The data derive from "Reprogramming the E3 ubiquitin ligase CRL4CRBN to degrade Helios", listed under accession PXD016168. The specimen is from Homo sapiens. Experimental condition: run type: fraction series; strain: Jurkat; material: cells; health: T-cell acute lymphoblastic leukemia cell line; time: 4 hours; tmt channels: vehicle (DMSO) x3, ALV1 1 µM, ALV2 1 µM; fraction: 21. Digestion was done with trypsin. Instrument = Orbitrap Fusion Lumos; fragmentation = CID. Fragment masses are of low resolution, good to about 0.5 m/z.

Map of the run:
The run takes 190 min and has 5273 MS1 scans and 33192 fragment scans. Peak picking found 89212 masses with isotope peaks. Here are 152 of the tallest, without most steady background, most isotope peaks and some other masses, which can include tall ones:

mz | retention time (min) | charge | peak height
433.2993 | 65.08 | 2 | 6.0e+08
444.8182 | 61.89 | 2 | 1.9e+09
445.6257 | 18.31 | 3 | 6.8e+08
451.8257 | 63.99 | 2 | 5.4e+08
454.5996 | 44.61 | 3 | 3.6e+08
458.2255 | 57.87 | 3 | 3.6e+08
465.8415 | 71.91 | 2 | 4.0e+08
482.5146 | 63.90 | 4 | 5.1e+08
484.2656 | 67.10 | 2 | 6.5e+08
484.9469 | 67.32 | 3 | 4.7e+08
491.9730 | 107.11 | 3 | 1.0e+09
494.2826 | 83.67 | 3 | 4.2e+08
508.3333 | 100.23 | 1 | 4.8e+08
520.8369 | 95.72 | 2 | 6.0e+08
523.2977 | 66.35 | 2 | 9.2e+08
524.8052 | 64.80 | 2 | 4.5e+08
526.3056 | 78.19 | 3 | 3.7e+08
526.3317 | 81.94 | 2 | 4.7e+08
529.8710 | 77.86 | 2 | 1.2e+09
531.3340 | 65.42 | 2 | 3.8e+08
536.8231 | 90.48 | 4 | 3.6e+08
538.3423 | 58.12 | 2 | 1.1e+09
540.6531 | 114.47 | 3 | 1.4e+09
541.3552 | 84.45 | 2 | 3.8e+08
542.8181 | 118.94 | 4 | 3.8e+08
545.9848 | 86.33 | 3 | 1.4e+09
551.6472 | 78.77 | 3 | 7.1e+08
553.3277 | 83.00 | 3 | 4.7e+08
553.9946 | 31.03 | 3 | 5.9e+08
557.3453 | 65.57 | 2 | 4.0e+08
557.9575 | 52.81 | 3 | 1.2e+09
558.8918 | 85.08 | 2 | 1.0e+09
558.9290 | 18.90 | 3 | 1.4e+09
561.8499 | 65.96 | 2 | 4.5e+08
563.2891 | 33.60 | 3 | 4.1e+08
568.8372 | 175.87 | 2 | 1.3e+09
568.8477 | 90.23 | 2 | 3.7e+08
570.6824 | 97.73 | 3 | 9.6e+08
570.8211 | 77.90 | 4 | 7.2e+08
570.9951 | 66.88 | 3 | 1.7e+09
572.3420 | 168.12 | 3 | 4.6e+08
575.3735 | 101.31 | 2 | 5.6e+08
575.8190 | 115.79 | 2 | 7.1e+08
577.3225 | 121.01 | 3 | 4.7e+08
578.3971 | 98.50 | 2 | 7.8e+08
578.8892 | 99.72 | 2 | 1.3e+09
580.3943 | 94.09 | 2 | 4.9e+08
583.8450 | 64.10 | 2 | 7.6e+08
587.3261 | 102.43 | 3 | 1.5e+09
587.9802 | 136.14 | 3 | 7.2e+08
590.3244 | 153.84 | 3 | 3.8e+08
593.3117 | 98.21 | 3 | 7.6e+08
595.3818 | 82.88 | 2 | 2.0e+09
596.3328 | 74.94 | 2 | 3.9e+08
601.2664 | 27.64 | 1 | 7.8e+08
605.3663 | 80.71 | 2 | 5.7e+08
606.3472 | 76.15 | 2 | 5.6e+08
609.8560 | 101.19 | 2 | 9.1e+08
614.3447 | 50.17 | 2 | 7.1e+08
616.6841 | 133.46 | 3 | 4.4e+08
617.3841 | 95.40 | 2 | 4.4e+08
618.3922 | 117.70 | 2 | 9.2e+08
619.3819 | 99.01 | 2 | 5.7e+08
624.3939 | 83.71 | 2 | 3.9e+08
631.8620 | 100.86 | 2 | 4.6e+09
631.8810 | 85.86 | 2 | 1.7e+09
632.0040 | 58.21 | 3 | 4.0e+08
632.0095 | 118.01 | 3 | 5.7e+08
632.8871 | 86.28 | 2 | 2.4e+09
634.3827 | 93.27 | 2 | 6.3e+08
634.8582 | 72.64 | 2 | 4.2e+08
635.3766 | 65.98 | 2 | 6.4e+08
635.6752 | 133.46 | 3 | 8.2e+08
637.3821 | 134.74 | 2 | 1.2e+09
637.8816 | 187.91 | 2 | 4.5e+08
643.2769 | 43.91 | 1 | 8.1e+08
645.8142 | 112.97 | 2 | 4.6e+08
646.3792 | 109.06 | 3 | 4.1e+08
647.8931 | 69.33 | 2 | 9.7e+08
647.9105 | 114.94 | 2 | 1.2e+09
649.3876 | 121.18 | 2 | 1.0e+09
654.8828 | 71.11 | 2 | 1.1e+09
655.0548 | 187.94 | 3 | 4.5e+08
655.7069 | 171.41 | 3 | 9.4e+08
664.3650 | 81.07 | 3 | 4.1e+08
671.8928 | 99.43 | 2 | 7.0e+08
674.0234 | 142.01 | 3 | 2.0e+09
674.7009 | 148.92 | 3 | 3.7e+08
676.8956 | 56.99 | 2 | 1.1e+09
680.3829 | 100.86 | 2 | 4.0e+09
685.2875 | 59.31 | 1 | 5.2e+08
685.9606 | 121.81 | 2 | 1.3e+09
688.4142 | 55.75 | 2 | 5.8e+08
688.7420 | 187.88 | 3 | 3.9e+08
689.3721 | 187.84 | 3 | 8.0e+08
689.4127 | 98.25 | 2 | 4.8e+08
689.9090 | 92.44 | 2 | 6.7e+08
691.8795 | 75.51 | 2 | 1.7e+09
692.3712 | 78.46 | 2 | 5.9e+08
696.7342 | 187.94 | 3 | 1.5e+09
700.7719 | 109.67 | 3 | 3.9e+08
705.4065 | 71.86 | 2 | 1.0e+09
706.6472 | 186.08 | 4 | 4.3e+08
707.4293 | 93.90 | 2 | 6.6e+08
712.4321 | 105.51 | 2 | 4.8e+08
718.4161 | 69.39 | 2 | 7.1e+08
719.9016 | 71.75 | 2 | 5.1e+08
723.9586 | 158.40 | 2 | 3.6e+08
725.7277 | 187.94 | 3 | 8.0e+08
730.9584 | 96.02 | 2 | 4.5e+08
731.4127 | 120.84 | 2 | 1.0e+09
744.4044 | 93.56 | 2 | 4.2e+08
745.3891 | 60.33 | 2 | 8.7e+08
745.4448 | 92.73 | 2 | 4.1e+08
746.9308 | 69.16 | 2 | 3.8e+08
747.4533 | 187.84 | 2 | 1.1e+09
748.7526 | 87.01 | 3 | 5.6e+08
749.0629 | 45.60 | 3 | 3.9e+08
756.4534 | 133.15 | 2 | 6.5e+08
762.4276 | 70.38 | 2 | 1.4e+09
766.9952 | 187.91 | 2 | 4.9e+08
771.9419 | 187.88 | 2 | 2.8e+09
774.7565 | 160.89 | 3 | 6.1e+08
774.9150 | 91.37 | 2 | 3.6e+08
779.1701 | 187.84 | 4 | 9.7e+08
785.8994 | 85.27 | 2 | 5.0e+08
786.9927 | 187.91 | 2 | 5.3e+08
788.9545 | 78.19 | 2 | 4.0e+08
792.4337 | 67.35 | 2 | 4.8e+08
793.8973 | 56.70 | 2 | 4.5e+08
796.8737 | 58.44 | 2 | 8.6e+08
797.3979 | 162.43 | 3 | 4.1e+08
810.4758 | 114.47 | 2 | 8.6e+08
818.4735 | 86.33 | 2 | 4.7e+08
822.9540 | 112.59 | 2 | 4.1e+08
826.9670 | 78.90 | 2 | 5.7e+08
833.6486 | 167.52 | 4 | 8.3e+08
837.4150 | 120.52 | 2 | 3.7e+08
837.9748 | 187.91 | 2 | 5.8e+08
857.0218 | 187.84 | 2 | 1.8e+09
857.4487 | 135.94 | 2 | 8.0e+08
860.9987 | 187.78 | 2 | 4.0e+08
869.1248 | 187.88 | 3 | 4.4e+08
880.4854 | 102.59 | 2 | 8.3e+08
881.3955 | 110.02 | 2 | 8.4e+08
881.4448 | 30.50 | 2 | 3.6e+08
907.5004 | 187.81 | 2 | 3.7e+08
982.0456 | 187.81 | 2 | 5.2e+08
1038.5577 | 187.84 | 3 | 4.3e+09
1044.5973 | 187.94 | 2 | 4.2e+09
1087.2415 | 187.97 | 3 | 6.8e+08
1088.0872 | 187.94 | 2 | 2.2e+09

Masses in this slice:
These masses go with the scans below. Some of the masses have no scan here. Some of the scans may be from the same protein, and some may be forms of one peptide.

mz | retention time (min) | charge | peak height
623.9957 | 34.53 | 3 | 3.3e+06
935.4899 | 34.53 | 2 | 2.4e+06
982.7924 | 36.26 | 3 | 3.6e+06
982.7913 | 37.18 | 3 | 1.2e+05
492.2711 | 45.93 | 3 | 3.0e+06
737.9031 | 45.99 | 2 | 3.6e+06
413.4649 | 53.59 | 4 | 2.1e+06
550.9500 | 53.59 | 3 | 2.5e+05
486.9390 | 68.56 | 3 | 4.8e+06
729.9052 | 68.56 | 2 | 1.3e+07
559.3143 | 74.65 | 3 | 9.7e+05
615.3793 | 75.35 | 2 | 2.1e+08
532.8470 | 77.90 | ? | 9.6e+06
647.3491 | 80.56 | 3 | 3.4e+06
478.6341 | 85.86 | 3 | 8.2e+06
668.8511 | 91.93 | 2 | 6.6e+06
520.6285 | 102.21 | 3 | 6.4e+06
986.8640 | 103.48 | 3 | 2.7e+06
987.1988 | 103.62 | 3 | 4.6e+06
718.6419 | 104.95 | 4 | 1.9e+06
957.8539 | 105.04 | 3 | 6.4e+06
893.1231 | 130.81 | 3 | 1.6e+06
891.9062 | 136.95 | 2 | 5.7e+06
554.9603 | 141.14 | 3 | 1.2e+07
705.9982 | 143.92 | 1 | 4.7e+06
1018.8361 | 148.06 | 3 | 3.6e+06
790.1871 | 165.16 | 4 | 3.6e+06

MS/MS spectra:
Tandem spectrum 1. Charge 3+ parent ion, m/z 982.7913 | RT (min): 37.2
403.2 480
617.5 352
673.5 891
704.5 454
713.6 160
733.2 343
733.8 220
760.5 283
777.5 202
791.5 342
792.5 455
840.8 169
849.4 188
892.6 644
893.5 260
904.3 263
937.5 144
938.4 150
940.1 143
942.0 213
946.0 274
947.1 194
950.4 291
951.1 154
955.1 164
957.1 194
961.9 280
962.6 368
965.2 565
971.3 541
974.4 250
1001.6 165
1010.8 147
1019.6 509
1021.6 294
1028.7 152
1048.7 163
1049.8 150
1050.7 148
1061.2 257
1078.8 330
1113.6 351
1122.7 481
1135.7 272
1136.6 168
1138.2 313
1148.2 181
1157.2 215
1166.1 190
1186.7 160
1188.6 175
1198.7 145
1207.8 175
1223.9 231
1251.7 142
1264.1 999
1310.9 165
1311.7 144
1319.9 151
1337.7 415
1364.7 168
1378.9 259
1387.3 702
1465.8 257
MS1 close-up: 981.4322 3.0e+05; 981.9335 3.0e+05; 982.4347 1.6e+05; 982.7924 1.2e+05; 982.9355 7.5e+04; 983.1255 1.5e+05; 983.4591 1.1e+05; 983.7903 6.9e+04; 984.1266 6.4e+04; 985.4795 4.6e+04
Marked peaks: 403.2 (y3); 617.5 (y5); 704.5 (y6); 791.5 (y7); 892.6 (y8); 1122.7 (y10); 849.4 (y16^2); 673.5 (b4); 760.5 (b5); 962.6 (b7); 1364.7 (b11); 1465.8 (b12); 1078.8 (b19^2); 1021.6 (y9 or a8); 893.5 (y8 M+1)
Proposed sequence: (tmt)-NETVSSN(deam)SSNNTGNSTTETSSTLEVR - toss-up, 40%; else (tmt)-NETVSSNSSNN(deam)TGNSTTETSSTLEVR - long shot, 25%; else (tmt)-NETVSSNSSN(deam)NTGNSTTETSSTLEVR - long shot, 10%; else (tmt)-NETVSSNSSNNTGN(deam)STTETSSTLEVR - long shot, 10%
These differ only in where the modification sits.

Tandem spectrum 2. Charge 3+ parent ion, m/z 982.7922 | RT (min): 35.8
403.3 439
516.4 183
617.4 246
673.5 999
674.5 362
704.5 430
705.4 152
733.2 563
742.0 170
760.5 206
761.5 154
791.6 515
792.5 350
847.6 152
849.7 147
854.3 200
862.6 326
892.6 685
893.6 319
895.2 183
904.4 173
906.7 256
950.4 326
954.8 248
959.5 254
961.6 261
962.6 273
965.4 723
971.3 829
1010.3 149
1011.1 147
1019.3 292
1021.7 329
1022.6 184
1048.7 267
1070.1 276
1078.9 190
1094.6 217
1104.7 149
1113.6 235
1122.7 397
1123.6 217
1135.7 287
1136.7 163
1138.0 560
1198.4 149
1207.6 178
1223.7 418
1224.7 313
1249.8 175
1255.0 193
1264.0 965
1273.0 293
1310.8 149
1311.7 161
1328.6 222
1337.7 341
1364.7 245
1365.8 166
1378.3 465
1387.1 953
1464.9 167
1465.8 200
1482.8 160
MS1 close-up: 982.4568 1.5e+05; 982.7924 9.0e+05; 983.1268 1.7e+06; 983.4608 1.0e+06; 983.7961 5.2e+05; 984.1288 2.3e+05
Marked peaks: 403.3 (y3); 516.4 (y4); 617.4 (y5); 704.5 (y6); 791.6 (y7); 892.6 (y8); 1021.7 (y9); 1122.7 (y10); 1223.7 (y11); 1310.8 (y12); 1482.8 (y14); 742.0 (y14^2); 849.7 (y16^2); 906.7 (y17^2); 950.4 (y18^2); 1138.0 (y22^2); 673.5 (b4); 760.5 (b5); 847.6 (b6); 961.6 (b7); 1048.7 (b8); 1135.7 (b9); 1249.8 (b10); 1464.9 (b12); 862.6 (b15^2); 1078.9 (b19^2); 1273.0 (b23^2); 1104.7 (y10-H2O); 1465.8 (y14-NH3); 954.8 (b17-H2O^2); 674.5 (b4 M+1); 705.4 (y6 M+1); 893.6 (y8 M+1); 1022.6 (y9 M+1); 1123.6 (y10 M+1); 1136.7 (b9 M+1); 1224.7 (y11 M+1)
Proposed sequence: (tmt)-NETVSSNSSNNTGN(deam)STTETSSTLEVR - long shot, 35%; else (tmt)-NETVSSNSSNN(deam)TGNSTTETSSTLEVR - long shot, 25%; else (tmt)-NETVSSNSSN(deam)NTGNSTTETSSTLEVR - long shot, 15%; else (tmt)-NETVSSN(deam)SSNNTGNSTTETSSTLEVR - long shot, 5%; else none of these - long shot, 20%
These differ only in where the modification sits.

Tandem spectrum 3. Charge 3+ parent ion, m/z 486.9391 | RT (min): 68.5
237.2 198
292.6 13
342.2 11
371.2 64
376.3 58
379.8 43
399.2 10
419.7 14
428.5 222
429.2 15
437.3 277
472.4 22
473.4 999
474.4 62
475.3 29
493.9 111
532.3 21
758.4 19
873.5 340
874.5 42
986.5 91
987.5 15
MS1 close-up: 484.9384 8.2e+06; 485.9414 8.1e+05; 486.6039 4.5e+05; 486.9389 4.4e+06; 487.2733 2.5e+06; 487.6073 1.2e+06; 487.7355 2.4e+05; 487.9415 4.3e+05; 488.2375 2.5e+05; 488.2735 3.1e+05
Marked peaks: 376.3 (y1); 473.4 (y2); 237.2 (y2^2); 532.3 (b3); 758.4 (b5); 379.8 (b5^2); 873.5 (b6); 437.3 (b6^2); 986.5 (b7); 493.9 (b7^2); 428.5 (b6-H2O^2); 474.4 (y2 M+1); 874.5 (b6 M+1); 987.5 (b7 M+1)
Proposed sequence: (tmt)-MNGPEDLPK(tmt) - near certain, 99%

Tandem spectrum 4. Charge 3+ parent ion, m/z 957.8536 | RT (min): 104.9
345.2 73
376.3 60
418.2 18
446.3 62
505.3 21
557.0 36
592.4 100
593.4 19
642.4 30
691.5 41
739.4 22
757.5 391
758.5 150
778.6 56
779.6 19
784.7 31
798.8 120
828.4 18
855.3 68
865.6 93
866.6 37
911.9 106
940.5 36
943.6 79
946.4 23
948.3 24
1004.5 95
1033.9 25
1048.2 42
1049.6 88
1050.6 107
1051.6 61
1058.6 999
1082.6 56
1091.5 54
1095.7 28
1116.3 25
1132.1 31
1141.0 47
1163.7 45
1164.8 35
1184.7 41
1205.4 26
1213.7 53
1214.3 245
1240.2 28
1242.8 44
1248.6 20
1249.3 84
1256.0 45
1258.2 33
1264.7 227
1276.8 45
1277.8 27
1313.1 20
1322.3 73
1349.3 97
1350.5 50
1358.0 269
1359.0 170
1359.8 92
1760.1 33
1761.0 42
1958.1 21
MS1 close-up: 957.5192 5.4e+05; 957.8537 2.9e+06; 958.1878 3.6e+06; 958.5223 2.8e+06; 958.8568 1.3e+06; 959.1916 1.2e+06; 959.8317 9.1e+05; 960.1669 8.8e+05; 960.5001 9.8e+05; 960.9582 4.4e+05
Marked peaks: 376.3 (y1); 505.3 (y2); 592.4 (y3); 691.5 (y4); 778.6 (y5); 865.6 (y6); 1050.6 (y8); 1163.7 (y9); 1276.8 (y10); 1760.1 (y15); 1058.6 (y18^2); 1213.7 (y21^2); 345.2 (b1); 446.3 (b2); 642.4 (b4); 757.5 (b5); 828.4 (b6); 557.0 (b8^2); 798.8 (b13^2); 855.3 (b14^2); 911.9 (b15^2); 1004.5 (b17^2); 739.4 (b5-H2O); 1095.7 (b8-NH3); 418.2 (a2); 593.4 (y3 M+1); 758.5 (b5 M+1); 779.6 (y5 M+1); 866.6 (y6 M+1); 1051.6 (y8 M+1); 1164.8 (y9 M+1); 1277.8 (y10 M+1); 1761.0 (y15 M+1)
Proposed sequence: (tmt)-DTPVDAQRPIGSEILGQSSVSEK(tmt) - near certain, 99%

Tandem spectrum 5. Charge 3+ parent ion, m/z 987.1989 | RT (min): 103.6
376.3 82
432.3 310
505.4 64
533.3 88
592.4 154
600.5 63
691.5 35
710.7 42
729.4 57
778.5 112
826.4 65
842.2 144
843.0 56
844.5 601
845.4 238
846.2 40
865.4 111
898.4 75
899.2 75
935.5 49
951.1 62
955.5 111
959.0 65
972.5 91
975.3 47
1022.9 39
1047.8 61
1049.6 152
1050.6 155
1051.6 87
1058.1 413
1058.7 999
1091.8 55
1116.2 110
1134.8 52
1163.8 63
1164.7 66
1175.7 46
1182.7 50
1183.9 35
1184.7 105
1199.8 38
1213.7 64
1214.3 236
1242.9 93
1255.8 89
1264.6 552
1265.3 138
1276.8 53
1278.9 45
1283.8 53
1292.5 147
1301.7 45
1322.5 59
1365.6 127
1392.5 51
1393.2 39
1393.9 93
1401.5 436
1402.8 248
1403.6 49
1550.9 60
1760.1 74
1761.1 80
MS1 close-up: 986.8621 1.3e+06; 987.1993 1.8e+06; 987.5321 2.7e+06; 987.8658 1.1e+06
Marked peaks: 376.3 (y1); 592.4 (y3); 691.5 (y4); 778.5 (y5); 865.4 (y6); 1050.6 (y8); 1163.8 (y9); 1276.8 (y10); 1760.1 (y15); 1058.1 (y18^2); 1213.7 (y21^2); 1264.6 (y22^2); 432.3 (b2); 533.3 (b3); 729.4 (b5); 844.5 (b6); 1199.8 (b9); 600.5 (b9^2); 842.2 (b14^2); 955.5 (b16^2); 1047.8 (b18^2); 1134.8 (b20^2); 1292.5 (b23^2); 826.4 (b6-H2O); 1182.7 (b9-NH3); 1049.6 (y18-NH3^2 or y18-H2O^2); 845.4 (b6 M+1); 1051.6 (y8 M+1); 1761.1 (y15 M+1)
Proposed sequence: (tmt)-SDTPVDAQRPIGSEILGQSSVSEK(tmt) with an M+1 precursor - very likely, 95%

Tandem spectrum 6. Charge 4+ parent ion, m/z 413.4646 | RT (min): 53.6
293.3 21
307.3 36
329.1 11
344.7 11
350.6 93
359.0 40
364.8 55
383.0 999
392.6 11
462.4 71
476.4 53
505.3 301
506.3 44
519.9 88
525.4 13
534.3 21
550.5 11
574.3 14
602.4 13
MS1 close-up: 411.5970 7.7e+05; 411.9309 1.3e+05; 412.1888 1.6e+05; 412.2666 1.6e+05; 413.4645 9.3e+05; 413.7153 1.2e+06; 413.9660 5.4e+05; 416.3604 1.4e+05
Marked peaks: 505.3 (y4); 462.4 (y7^2); 519.9 (y8^2); 476.4 (b2); 307.3 (b3^2); 364.8 (b4^2); 383.0 (b7^3); 506.3 (y4 M+1)
Proposed sequence: (tmt)-VFHDFRN(deam)GLC(cam)R - very likely, 95%

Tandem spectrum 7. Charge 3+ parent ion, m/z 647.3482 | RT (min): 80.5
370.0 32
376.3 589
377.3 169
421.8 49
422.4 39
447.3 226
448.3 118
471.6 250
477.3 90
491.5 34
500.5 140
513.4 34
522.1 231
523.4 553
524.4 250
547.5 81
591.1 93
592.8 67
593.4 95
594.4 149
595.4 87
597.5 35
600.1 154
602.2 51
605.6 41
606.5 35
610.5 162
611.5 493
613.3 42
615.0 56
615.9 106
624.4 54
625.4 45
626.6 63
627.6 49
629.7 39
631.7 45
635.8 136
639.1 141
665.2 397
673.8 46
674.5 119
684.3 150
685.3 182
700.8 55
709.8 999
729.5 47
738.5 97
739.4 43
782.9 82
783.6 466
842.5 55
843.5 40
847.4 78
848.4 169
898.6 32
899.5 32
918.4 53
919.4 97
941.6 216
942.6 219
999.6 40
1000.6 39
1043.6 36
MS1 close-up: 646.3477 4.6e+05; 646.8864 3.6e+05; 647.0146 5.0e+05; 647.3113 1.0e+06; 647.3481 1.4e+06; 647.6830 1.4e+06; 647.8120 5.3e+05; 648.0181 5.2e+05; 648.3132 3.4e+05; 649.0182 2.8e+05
Marked peaks: 376.3 (y1); 523.4 (y2); 594.4 (y3); 738.5 (y5); 898.6 (y6); 999.6 (y7); 500.5 (y7^2); 729.5 (b5); 842.5 (b6); 941.6 (b7); 471.6 (b7^2); 522.1 (b8^2); 709.8 (b12^2); 592.8 (b9-H2O^2); 782.9 (b13^2 or y13-H2O^2); 377.3 (y1 M+1); 524.4 (y2 M+1); 739.4 (y5 M+1)
Proposed sequence: (tmt)-QGQGQ(deam)LVTC(cam)SGAFK(tmt) - toss-up, 60%; else (tmt)-Q(deam)GQGQLVTC(cam)SGAFK(tmt) - long shot, 20%; else (tmt)-QGQ(deam)GQLVTC(cam)SGAFK(tmt) - long shot, 15%
These differ only in where the modification sits.

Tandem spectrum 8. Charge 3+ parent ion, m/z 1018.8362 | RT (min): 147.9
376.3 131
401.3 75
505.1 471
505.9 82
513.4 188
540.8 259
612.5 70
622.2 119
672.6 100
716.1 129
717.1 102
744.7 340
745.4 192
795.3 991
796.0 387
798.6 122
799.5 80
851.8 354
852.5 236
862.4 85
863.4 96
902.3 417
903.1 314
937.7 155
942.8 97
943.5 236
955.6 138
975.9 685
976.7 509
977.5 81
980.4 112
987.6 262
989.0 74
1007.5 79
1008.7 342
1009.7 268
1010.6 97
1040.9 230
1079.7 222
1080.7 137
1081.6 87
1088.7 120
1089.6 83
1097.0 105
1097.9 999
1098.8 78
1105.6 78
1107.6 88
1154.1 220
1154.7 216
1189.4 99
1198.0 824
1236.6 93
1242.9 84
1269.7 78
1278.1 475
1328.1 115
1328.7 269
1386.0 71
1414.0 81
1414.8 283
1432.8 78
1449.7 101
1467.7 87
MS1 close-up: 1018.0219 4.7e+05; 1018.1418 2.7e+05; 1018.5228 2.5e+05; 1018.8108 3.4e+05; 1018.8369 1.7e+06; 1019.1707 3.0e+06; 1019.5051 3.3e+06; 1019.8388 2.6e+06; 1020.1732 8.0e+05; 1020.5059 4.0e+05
Marked peaks: 376.3 (y1); 513.4 (y2); 612.5 (y3); 798.6 (y5); 1008.7 (y7); 505.1 (y7^2); 1079.7 (y8); 1242.9 (y9); 622.2 (y9^2); 672.6 (y10^2); 716.1 (y11^2); 744.7 (y12^2); 795.3 (y13^2); 851.8 (y14^2); 902.3 (y15^2); 975.9 (y16^2); 1097.0 (y18^2); 1154.1 (y19^2); 1328.1 (y22^2); 1414.0 (y24^2); 401.3 (b4); 862.4 (b8); 976.7 (b9); 1105.6 (b10); 799.5 (y5 M+1); 977.5 (b9 M+1); 1009.7 (y7 M+1); 1080.7 (y8 M+1)
Proposed sequence: VEGDTC(cam)SLNEFTITGSTYAPIGEVHK(tmt) - near certain, 99%

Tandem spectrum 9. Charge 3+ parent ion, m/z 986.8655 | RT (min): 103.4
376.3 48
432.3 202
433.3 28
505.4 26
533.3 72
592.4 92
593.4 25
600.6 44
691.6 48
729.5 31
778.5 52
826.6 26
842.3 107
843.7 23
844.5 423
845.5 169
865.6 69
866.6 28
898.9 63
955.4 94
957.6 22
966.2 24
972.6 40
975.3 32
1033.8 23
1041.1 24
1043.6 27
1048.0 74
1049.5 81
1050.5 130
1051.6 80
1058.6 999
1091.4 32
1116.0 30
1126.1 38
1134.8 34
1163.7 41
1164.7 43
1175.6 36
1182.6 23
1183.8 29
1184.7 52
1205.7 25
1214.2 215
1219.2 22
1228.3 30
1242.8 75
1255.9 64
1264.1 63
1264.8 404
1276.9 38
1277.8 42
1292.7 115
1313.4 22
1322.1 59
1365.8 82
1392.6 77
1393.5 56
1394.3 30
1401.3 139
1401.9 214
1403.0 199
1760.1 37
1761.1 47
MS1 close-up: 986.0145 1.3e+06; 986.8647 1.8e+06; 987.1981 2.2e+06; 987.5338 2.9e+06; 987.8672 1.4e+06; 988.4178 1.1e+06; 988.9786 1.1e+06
Against scan 4, the neutral mass is about 87.04 Da heavier. The peaks in common include that scan's y4, y5, y6, y8, y9, y10, y15 and y18^2. Shifted by that mass, divided by the ion's charge: scan 4's b1 to 432.3 (b2 here), b2 to 533.3 (b3 here), b4 to 729.5 (b5 here), b5 to 844.5 (b6 here), b13^2 to 842.3 (b14^2 here).
Marked peaks: 376.3 (y1); 592.4 (y3); 691.6 (y4); 778.5 (y5); 865.6 (y6); 1050.5 (y8); 1163.7 (y9); 1276.9 (y10); 1760.1 (y15); 1058.6 (y18^2); 432.3 (b2); 533.3 (b3); 729.5 (b5); 844.5 (b6); 1043.6 (b8); 842.3 (b14^2); 955.4 (b16^2); 1134.8 (b20^2); 826.6 (b6-H2O); 1182.6 (b9-NH3); 1049.5 (y18-H2O^2 or y18-NH3^2); 593.4 (y3 M+1); 845.5 (b6 M+1); 866.6 (y6 M+1); 1051.6 (y8 M+1); 1761.1 (y15 M+1)
Proposed sequence: (tmt)-SDTPVDAQRPIGSEILGQSSVSEK(tmt) - near certain, 99%

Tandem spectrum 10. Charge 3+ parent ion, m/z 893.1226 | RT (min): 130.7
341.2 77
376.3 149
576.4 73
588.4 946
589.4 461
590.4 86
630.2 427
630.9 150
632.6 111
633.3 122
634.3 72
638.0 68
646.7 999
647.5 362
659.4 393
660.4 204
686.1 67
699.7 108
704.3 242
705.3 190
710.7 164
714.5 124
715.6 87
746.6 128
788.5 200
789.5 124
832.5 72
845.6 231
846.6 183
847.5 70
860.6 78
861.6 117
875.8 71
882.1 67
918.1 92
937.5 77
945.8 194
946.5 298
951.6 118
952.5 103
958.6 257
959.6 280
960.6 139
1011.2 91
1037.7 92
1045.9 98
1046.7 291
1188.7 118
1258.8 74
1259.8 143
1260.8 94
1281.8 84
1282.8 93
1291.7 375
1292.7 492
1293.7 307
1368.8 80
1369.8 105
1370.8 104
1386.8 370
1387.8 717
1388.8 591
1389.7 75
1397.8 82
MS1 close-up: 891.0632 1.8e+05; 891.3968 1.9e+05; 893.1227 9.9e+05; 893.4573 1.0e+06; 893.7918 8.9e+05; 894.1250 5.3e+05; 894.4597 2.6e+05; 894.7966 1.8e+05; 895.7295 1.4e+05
Marked peaks: 376.3 (y1); 588.4 (y3); 659.4 (y4); 788.5 (y5); 951.6 (y6); 1291.7 (y9); 646.7 (y9^2); 710.7 (y10^2); 860.6 (y13^2); 714.5 (b5); 845.6 (b6); 958.6 (b7); 1258.8 (b10); 630.2 (b10^2); 1386.8 (b11); 945.8 (b15^2); 1045.9 (b17^2); 1368.8 (b11-H2O); 1369.8 (b11-NH3); 589.4 (y3 M+1); 660.4 (y4 M+1); 789.5 (y5 M+1); 1370.8 (b11-NH3 M+1)
Proposed sequence: (tmt)-TLAQAMLNN(deam)AQPDQYEAPDK(tmt) - toss-up, 40%; else (tmt)-TLAQAMLN(deam)NAQPDQYEAPDK(tmt) - long shot, 35%; else (tmt)-TLAQAMLNNAQ(deam)PDQYEAPDK(tmt) - long shot, 15%
These differ only in where the modification sits.

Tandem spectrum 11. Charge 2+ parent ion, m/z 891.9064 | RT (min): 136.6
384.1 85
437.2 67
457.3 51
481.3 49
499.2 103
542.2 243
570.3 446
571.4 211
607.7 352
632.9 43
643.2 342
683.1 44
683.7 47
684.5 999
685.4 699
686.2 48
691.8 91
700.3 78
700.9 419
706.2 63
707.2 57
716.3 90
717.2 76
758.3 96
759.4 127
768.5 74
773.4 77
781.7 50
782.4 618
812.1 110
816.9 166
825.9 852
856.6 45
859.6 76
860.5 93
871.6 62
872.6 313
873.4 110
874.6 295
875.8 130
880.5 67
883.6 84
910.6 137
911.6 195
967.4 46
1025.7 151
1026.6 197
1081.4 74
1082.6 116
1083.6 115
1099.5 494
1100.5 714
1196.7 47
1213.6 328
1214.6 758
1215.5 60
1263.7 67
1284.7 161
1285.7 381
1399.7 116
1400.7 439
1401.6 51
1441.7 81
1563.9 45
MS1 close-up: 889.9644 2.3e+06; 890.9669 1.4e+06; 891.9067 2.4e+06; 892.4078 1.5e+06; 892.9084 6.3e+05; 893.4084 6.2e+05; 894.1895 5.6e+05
Marked peaks: 384.1 (y3); 499.2 (y4); 570.3 (y5); 758.3 (y7); 873.4 (y8); 1099.5 (y10); 457.3 (b2); 684.5 (b4); 781.7 (b5); 910.6 (b6); 1025.7 (b7); 1082.6 (b8); 1284.7 (b10); 1399.7 (b11); 481.3 (y4-H2O); 1081.4 (y10-H2O); 1196.7 (b9-NH3); 1213.6 (b9 or y11); 571.4 (y5 M+1)
Proposed sequence: (tmt)-LNINPEDGMADYSD - near certain, 99%

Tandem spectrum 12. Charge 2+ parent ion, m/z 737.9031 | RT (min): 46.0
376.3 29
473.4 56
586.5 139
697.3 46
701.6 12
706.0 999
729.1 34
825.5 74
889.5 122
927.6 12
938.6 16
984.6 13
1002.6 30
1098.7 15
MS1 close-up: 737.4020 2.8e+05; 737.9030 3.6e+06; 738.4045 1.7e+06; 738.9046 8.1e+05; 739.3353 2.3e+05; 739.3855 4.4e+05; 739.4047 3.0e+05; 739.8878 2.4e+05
Relative to scan 3, this peptide measures about 16.00 Da heavier. The peaks in common include scan 3's y1 and y2. Moved by the same mass: that scan's b6 to 889.5, b7 to 1002.6.
Marked peaks: 376.3 (y1); 473.4 (y2); 586.5 (y3); 927.6 (y6); 1098.7 (y8); 889.5 (b6); 1002.6 (b7); 729.1 (prec-H2O^2)
Proposed sequence: (tmt)-M(ox)NGPEDLPK(tmt) - near certain, 99%

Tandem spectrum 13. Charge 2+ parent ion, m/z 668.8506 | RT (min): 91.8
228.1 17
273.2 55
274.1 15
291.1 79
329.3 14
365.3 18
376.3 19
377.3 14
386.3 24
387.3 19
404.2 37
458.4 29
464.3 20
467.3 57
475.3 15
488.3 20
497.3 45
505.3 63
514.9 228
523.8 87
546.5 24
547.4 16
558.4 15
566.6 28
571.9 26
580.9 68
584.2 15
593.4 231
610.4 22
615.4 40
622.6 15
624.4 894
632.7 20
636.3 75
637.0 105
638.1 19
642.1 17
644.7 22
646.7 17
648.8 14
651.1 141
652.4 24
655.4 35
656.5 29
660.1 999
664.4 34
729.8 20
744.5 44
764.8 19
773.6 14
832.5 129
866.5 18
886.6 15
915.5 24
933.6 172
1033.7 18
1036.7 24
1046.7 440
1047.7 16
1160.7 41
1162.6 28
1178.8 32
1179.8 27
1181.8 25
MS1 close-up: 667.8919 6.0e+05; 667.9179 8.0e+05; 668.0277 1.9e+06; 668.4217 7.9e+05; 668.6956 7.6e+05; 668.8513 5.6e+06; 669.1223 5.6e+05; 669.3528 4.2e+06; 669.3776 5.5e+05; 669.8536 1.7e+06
Marked peaks: 291.1 (y3); 404.2 (y4); 505.3 (y5); 744.5 (y8); 464.3 (b2); 593.4 (b3); 664.4 (b4); 832.5 (b6); 933.6 (b7); 1046.7 (b8); 1160.7 (b9); 273.2 (y3-H2O); 386.3 (y4-H2O); 655.4 (y7-H2O); 915.5 (b7-H2O); 660.1 (prec-H2O^2); 1047.7 (b8 M+1)
Proposed sequence: (tmt)-SFEAPATINSA - near certain, 99%

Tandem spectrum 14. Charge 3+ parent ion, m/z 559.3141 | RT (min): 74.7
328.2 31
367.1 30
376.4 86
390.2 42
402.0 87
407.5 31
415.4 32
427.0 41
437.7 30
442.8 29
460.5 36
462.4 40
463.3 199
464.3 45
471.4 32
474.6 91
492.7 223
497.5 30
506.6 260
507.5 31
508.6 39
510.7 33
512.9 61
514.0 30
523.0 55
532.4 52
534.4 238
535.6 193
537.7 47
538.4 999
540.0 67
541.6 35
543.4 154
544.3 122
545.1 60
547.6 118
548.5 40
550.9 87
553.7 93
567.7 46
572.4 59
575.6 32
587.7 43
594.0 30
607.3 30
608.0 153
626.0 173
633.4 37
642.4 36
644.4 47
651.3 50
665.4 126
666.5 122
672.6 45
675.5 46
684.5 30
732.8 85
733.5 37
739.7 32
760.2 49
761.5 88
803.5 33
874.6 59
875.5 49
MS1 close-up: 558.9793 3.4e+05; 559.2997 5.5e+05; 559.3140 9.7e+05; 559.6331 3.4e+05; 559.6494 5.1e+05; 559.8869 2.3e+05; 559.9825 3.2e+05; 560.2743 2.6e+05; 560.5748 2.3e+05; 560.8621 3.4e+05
Marked peaks: 376.4 (y1); 463.3 (y2); 534.4 (y3); 665.4 (y4); 402.0 (y5^2); 543.4 (b3); 803.5 (b5); 874.6 (b6); 506.6 (b7^2); 553.7 (prec-H2O^3); 464.3 (y2 M+1)
Proposed sequence: (tmt)-VVDLM(ox)AHMASK(tmt) - very likely, 90%

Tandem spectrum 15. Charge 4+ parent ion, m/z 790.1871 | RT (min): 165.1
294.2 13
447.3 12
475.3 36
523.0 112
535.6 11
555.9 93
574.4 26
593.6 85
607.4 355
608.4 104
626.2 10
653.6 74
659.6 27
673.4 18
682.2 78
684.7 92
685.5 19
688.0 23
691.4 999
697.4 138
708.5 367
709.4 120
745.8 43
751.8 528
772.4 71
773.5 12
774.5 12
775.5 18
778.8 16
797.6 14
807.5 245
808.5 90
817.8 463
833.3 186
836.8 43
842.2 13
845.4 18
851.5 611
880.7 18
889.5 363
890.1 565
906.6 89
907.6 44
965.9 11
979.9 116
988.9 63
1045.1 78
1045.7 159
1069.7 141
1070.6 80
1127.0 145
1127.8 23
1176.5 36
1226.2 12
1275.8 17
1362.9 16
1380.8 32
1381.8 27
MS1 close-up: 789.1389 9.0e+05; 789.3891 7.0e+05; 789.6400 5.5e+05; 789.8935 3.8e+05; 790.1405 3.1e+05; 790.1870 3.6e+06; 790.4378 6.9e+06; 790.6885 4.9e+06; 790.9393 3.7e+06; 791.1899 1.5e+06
Marked peaks: 607.4 (y5); 708.5 (y6); 807.5 (y7); 906.6 (y8); 1069.7 (y9); 1380.8 (y12); 523.0 (b8^2); 684.7 (b11^2); 833.3 (b14^2); 889.5 (b15^2); 988.9 (b17^2); 1045.1 (b18^2); 1127.0 (b19^2); 1176.5 (b20^2); 659.6 (b4-H2O); 691.4 (y6-NH3 or y12^2); 979.9 (b17-H2O^2 or b17-NH3^2); 608.4 (y5 M+1); 709.4 (y6 M+1); 808.5 (y7 M+1); 907.6 (y8 M+1); 1070.6 (y9 M+1); 1381.8 (y12 M+1)
Proposed sequence: (tmt)-RPPPAPAQPPEPEALPTIYVVTPTYAR - very likely, 90%

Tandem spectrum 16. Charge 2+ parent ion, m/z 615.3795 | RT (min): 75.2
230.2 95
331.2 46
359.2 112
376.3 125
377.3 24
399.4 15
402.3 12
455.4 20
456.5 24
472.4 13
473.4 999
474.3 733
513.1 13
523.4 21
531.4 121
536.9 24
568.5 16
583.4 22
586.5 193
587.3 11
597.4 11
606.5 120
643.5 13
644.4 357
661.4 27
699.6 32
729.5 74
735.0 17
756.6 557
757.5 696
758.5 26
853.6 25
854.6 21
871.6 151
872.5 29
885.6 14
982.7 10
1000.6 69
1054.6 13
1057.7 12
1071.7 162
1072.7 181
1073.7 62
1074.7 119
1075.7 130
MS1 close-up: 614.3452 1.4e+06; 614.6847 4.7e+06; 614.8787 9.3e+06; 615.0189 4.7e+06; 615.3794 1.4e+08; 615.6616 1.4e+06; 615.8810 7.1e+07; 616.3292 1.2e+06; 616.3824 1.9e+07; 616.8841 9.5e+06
Marked peaks: 376.3 (y1); 473.4 (y2); 586.5 (y3); 699.6 (y4); 756.6 (y5); 871.6 (y6); 359.2 (b1); 531.4 (b3); 644.4 (b4); 757.5 (b5); 568.5 (y3-H2O); 853.6 (y6-H2O); 331.2 (a1); 729.5 (a5); 606.5 (prec-H2O^2); 377.3 (y1 M+1); 587.3 (y3 M+1); 758.5 (b5 M+1); 872.5 (y6 M+1)
Proposed sequence: (tmt)-EDGLLPK(tmt) - very likely, 90%

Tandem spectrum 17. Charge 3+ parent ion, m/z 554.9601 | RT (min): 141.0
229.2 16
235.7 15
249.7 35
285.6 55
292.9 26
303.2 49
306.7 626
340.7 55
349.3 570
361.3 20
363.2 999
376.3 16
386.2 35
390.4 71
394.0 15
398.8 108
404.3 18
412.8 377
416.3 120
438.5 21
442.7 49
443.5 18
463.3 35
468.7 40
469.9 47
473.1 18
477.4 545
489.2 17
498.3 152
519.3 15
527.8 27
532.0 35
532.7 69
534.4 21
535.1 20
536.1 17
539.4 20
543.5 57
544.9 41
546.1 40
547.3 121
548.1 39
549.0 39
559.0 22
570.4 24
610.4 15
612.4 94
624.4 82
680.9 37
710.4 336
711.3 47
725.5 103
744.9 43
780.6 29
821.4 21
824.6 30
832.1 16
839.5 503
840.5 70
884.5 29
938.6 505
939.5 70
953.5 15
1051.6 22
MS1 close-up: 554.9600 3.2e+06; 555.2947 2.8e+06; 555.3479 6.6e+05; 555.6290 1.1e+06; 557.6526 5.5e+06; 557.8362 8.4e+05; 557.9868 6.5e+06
Marked peaks: 303.2 (y2); 416.3 (y3); 547.3 (y4); 710.4 (y5); 839.5 (y6); 938.6 (y7); 469.9 (y7^2); 1051.6 (y8); 361.3 (b1); 498.3 (b2); 249.7 (b2^2); 612.4 (b3); 306.7 (b3^2); 725.5 (b4); 363.2 (b4^2); 824.6 (b5); 412.8 (b5^2); 953.5 (b6); 477.4 (b6^2); 559.0 (b7^2); 624.4 (b8^2); 680.9 (b9^2); 744.9 (b10^2); 711.3 (y5 M+1); 840.5 (y6 M+1); 939.5 (y7 M+1)
Proposed sequence: (tmt)-MHNIVEYMLQR - near certain, 99%

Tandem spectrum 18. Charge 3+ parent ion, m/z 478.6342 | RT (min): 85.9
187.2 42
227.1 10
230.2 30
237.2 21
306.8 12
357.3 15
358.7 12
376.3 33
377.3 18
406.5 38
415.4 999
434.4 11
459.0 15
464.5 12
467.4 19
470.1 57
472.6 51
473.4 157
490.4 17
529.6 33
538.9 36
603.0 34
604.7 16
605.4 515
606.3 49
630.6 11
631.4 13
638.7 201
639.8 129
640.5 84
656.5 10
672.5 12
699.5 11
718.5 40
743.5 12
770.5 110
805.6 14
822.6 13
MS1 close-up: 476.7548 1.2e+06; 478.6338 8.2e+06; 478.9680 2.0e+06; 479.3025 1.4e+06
Marked peaks: 376.3 (y1); 473.4 (y2); 237.2 (y2^2); 415.4 (y5^2); 529.6 (y7^2); 605.4 (b3); 718.5 (b4); 406.5 (y5-H2O^2); 606.3 (b3 M+1)
Proposed sequence: (tmt)-FLDISRPK(tmt) - near certain, 99%

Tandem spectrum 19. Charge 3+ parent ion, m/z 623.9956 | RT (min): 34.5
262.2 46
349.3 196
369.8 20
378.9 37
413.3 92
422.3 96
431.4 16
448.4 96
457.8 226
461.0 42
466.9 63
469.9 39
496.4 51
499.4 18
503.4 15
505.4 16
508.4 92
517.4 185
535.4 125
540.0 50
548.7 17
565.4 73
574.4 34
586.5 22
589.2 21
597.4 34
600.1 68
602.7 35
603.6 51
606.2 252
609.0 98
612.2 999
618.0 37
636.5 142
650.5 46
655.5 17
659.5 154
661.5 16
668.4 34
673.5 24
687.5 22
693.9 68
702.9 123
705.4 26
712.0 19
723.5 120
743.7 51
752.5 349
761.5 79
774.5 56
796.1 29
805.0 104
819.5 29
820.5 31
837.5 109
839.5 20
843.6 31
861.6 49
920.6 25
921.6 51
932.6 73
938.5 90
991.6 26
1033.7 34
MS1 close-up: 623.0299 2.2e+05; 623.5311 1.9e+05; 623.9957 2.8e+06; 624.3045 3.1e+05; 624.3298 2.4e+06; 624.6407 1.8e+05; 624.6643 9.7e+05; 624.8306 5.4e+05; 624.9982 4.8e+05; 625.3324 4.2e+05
Marked peaks: 262.2 (y2); 349.3 (y3); 448.4 (y4); 535.4 (y5); 636.5 (y6); 723.5 (y7); 837.5 (y8); 938.5 (y9); 469.9 (y9^2); 586.5 (b4); 673.5 (b5); 774.5 (b6); 861.6 (b7); 932.6 (b8); 466.9 (b8^2); 1033.7 (b9); 574.4 (b10^2); 668.4 (b12^2); 761.5 (b14^2); 805.0 (b15^2); 705.4 (y7-H2O); 819.5 (y8-H2O); 820.5 (y8-NH3); 920.6 (y9-H2O); 991.6 (y10-H2O); 843.6 (b7-H2O); 457.8 (b8-H2O^2); 508.4 (b9-H2O^2); 609.0 (b11-H2O^2); 659.5 (b12-H2O^2); 702.9 (b13-H2O^2); 752.5 (b14-H2O^2); 839.5 (b16-H2O^2); 517.4 (b9^2 or y5-H2O)
Proposed sequence: (tmt)-VLGSSTSATNSTSVSSR - near certain, 99%

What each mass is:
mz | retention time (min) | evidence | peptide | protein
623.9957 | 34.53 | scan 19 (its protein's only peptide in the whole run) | (tmt)-VLGSSTSATNSTSVSSR | PCLAF (rests on one peptide)
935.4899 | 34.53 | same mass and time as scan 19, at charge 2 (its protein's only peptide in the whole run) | (tmt)-VLGSSTSATNSTSVSSR | PCLAF (rests on one peptide)
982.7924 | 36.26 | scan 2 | (tmt)-NETVSSNSSNNTGN(deam)STTETSSTLEVR (site uncertain) | STRBP
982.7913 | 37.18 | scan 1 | (tmt)-NETVSSN(deam)SSNNTGNSTTETSSTLEVR (site uncertain) | STRBP
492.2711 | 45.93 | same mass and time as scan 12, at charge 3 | (tmt)-M(ox)NGPEDLPK(tmt) | TXNRD1
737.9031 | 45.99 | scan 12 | (tmt)-M(ox)NGPEDLPK(tmt) | TXNRD1
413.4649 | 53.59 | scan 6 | (tmt)-VFHDFRN(deam)GLC(cam)R | DDX6
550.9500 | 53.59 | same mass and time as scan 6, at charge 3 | (tmt)-VFHDFRN(deam)GLC(cam)R | DDX6
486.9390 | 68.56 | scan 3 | (tmt)-MNGPEDLPK(tmt) | TXNRD1
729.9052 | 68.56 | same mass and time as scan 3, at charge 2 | (tmt)-MNGPEDLPK(tmt) | TXNRD1
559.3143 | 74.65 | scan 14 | (tmt)-VVDLM(ox)AHMASK(tmt) | GAPDH
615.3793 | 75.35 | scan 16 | (tmt)-EDGLLPK(tmt) | -
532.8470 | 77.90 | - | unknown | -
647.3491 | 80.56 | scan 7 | (tmt)-QGQGQ(deam)LVTC(cam)SGAFK(tmt) (site uncertain) | DDB1
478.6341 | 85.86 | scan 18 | (tmt)-FLDISRPK(tmt) | DDB1
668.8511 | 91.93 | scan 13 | (tmt)-SFEAPATINSA | STRAP
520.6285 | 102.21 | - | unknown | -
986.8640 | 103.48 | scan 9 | (tmt)-SDTPVDAQRPIGSEILGQSSVSEK(tmt) | WDR47 (or a close relative)
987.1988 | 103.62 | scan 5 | (tmt)-SDTPVDAQRPIGSEILGQSSVSEK(tmt) with an M+1 precursor | WDR47 (or a close relative)
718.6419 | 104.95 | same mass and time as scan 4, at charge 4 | (tmt)-DTPVDAQRPIGSEILGQSSVSEK(tmt) | WDR47 (or a close relative)
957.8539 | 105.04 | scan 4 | (tmt)-DTPVDAQRPIGSEILGQSSVSEK(tmt) | WDR47 (or a close relative)
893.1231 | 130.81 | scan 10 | (tmt)-TLAQAMLNN(deam)AQPDQYEAPDK(tmt) (site uncertain) | TNPO1
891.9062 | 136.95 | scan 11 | (tmt)-LNINPEDGMADYSD | CDC5L
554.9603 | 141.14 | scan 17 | (tmt)-MHNIVEYMLQR | TNPO1
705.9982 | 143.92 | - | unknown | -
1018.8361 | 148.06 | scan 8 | VEGDTC(cam)SLNEFTITGSTYAPIGEVHK(tmt) | ATP2A2
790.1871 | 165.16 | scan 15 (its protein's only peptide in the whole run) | (tmt)-RPPPAPAQPPEPEALPTIYVVTPTYAR | B3GAT3 (rests on one peptide)

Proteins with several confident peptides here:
- Scans 4, 5 and 9: 2 peptides of Isoform 3 of WD repeat-containing protein 47 (WDR47, O94967-3). These scans cover residues 378-401 of its 920 residues. Each could also come from a close relative.
- Scans 7 and 18: 2 peptides of DNA damage-binding protein 1 (DDB1, Q16531). These scans cover residues 370-383 and 1097-1104 of its 1140 residues.
- Scans 10 and 17: 2 peptides of Transportin-1 (TNPO1, Q92973). These scans cover residues 262-272 and 627-646 of its 898 residues.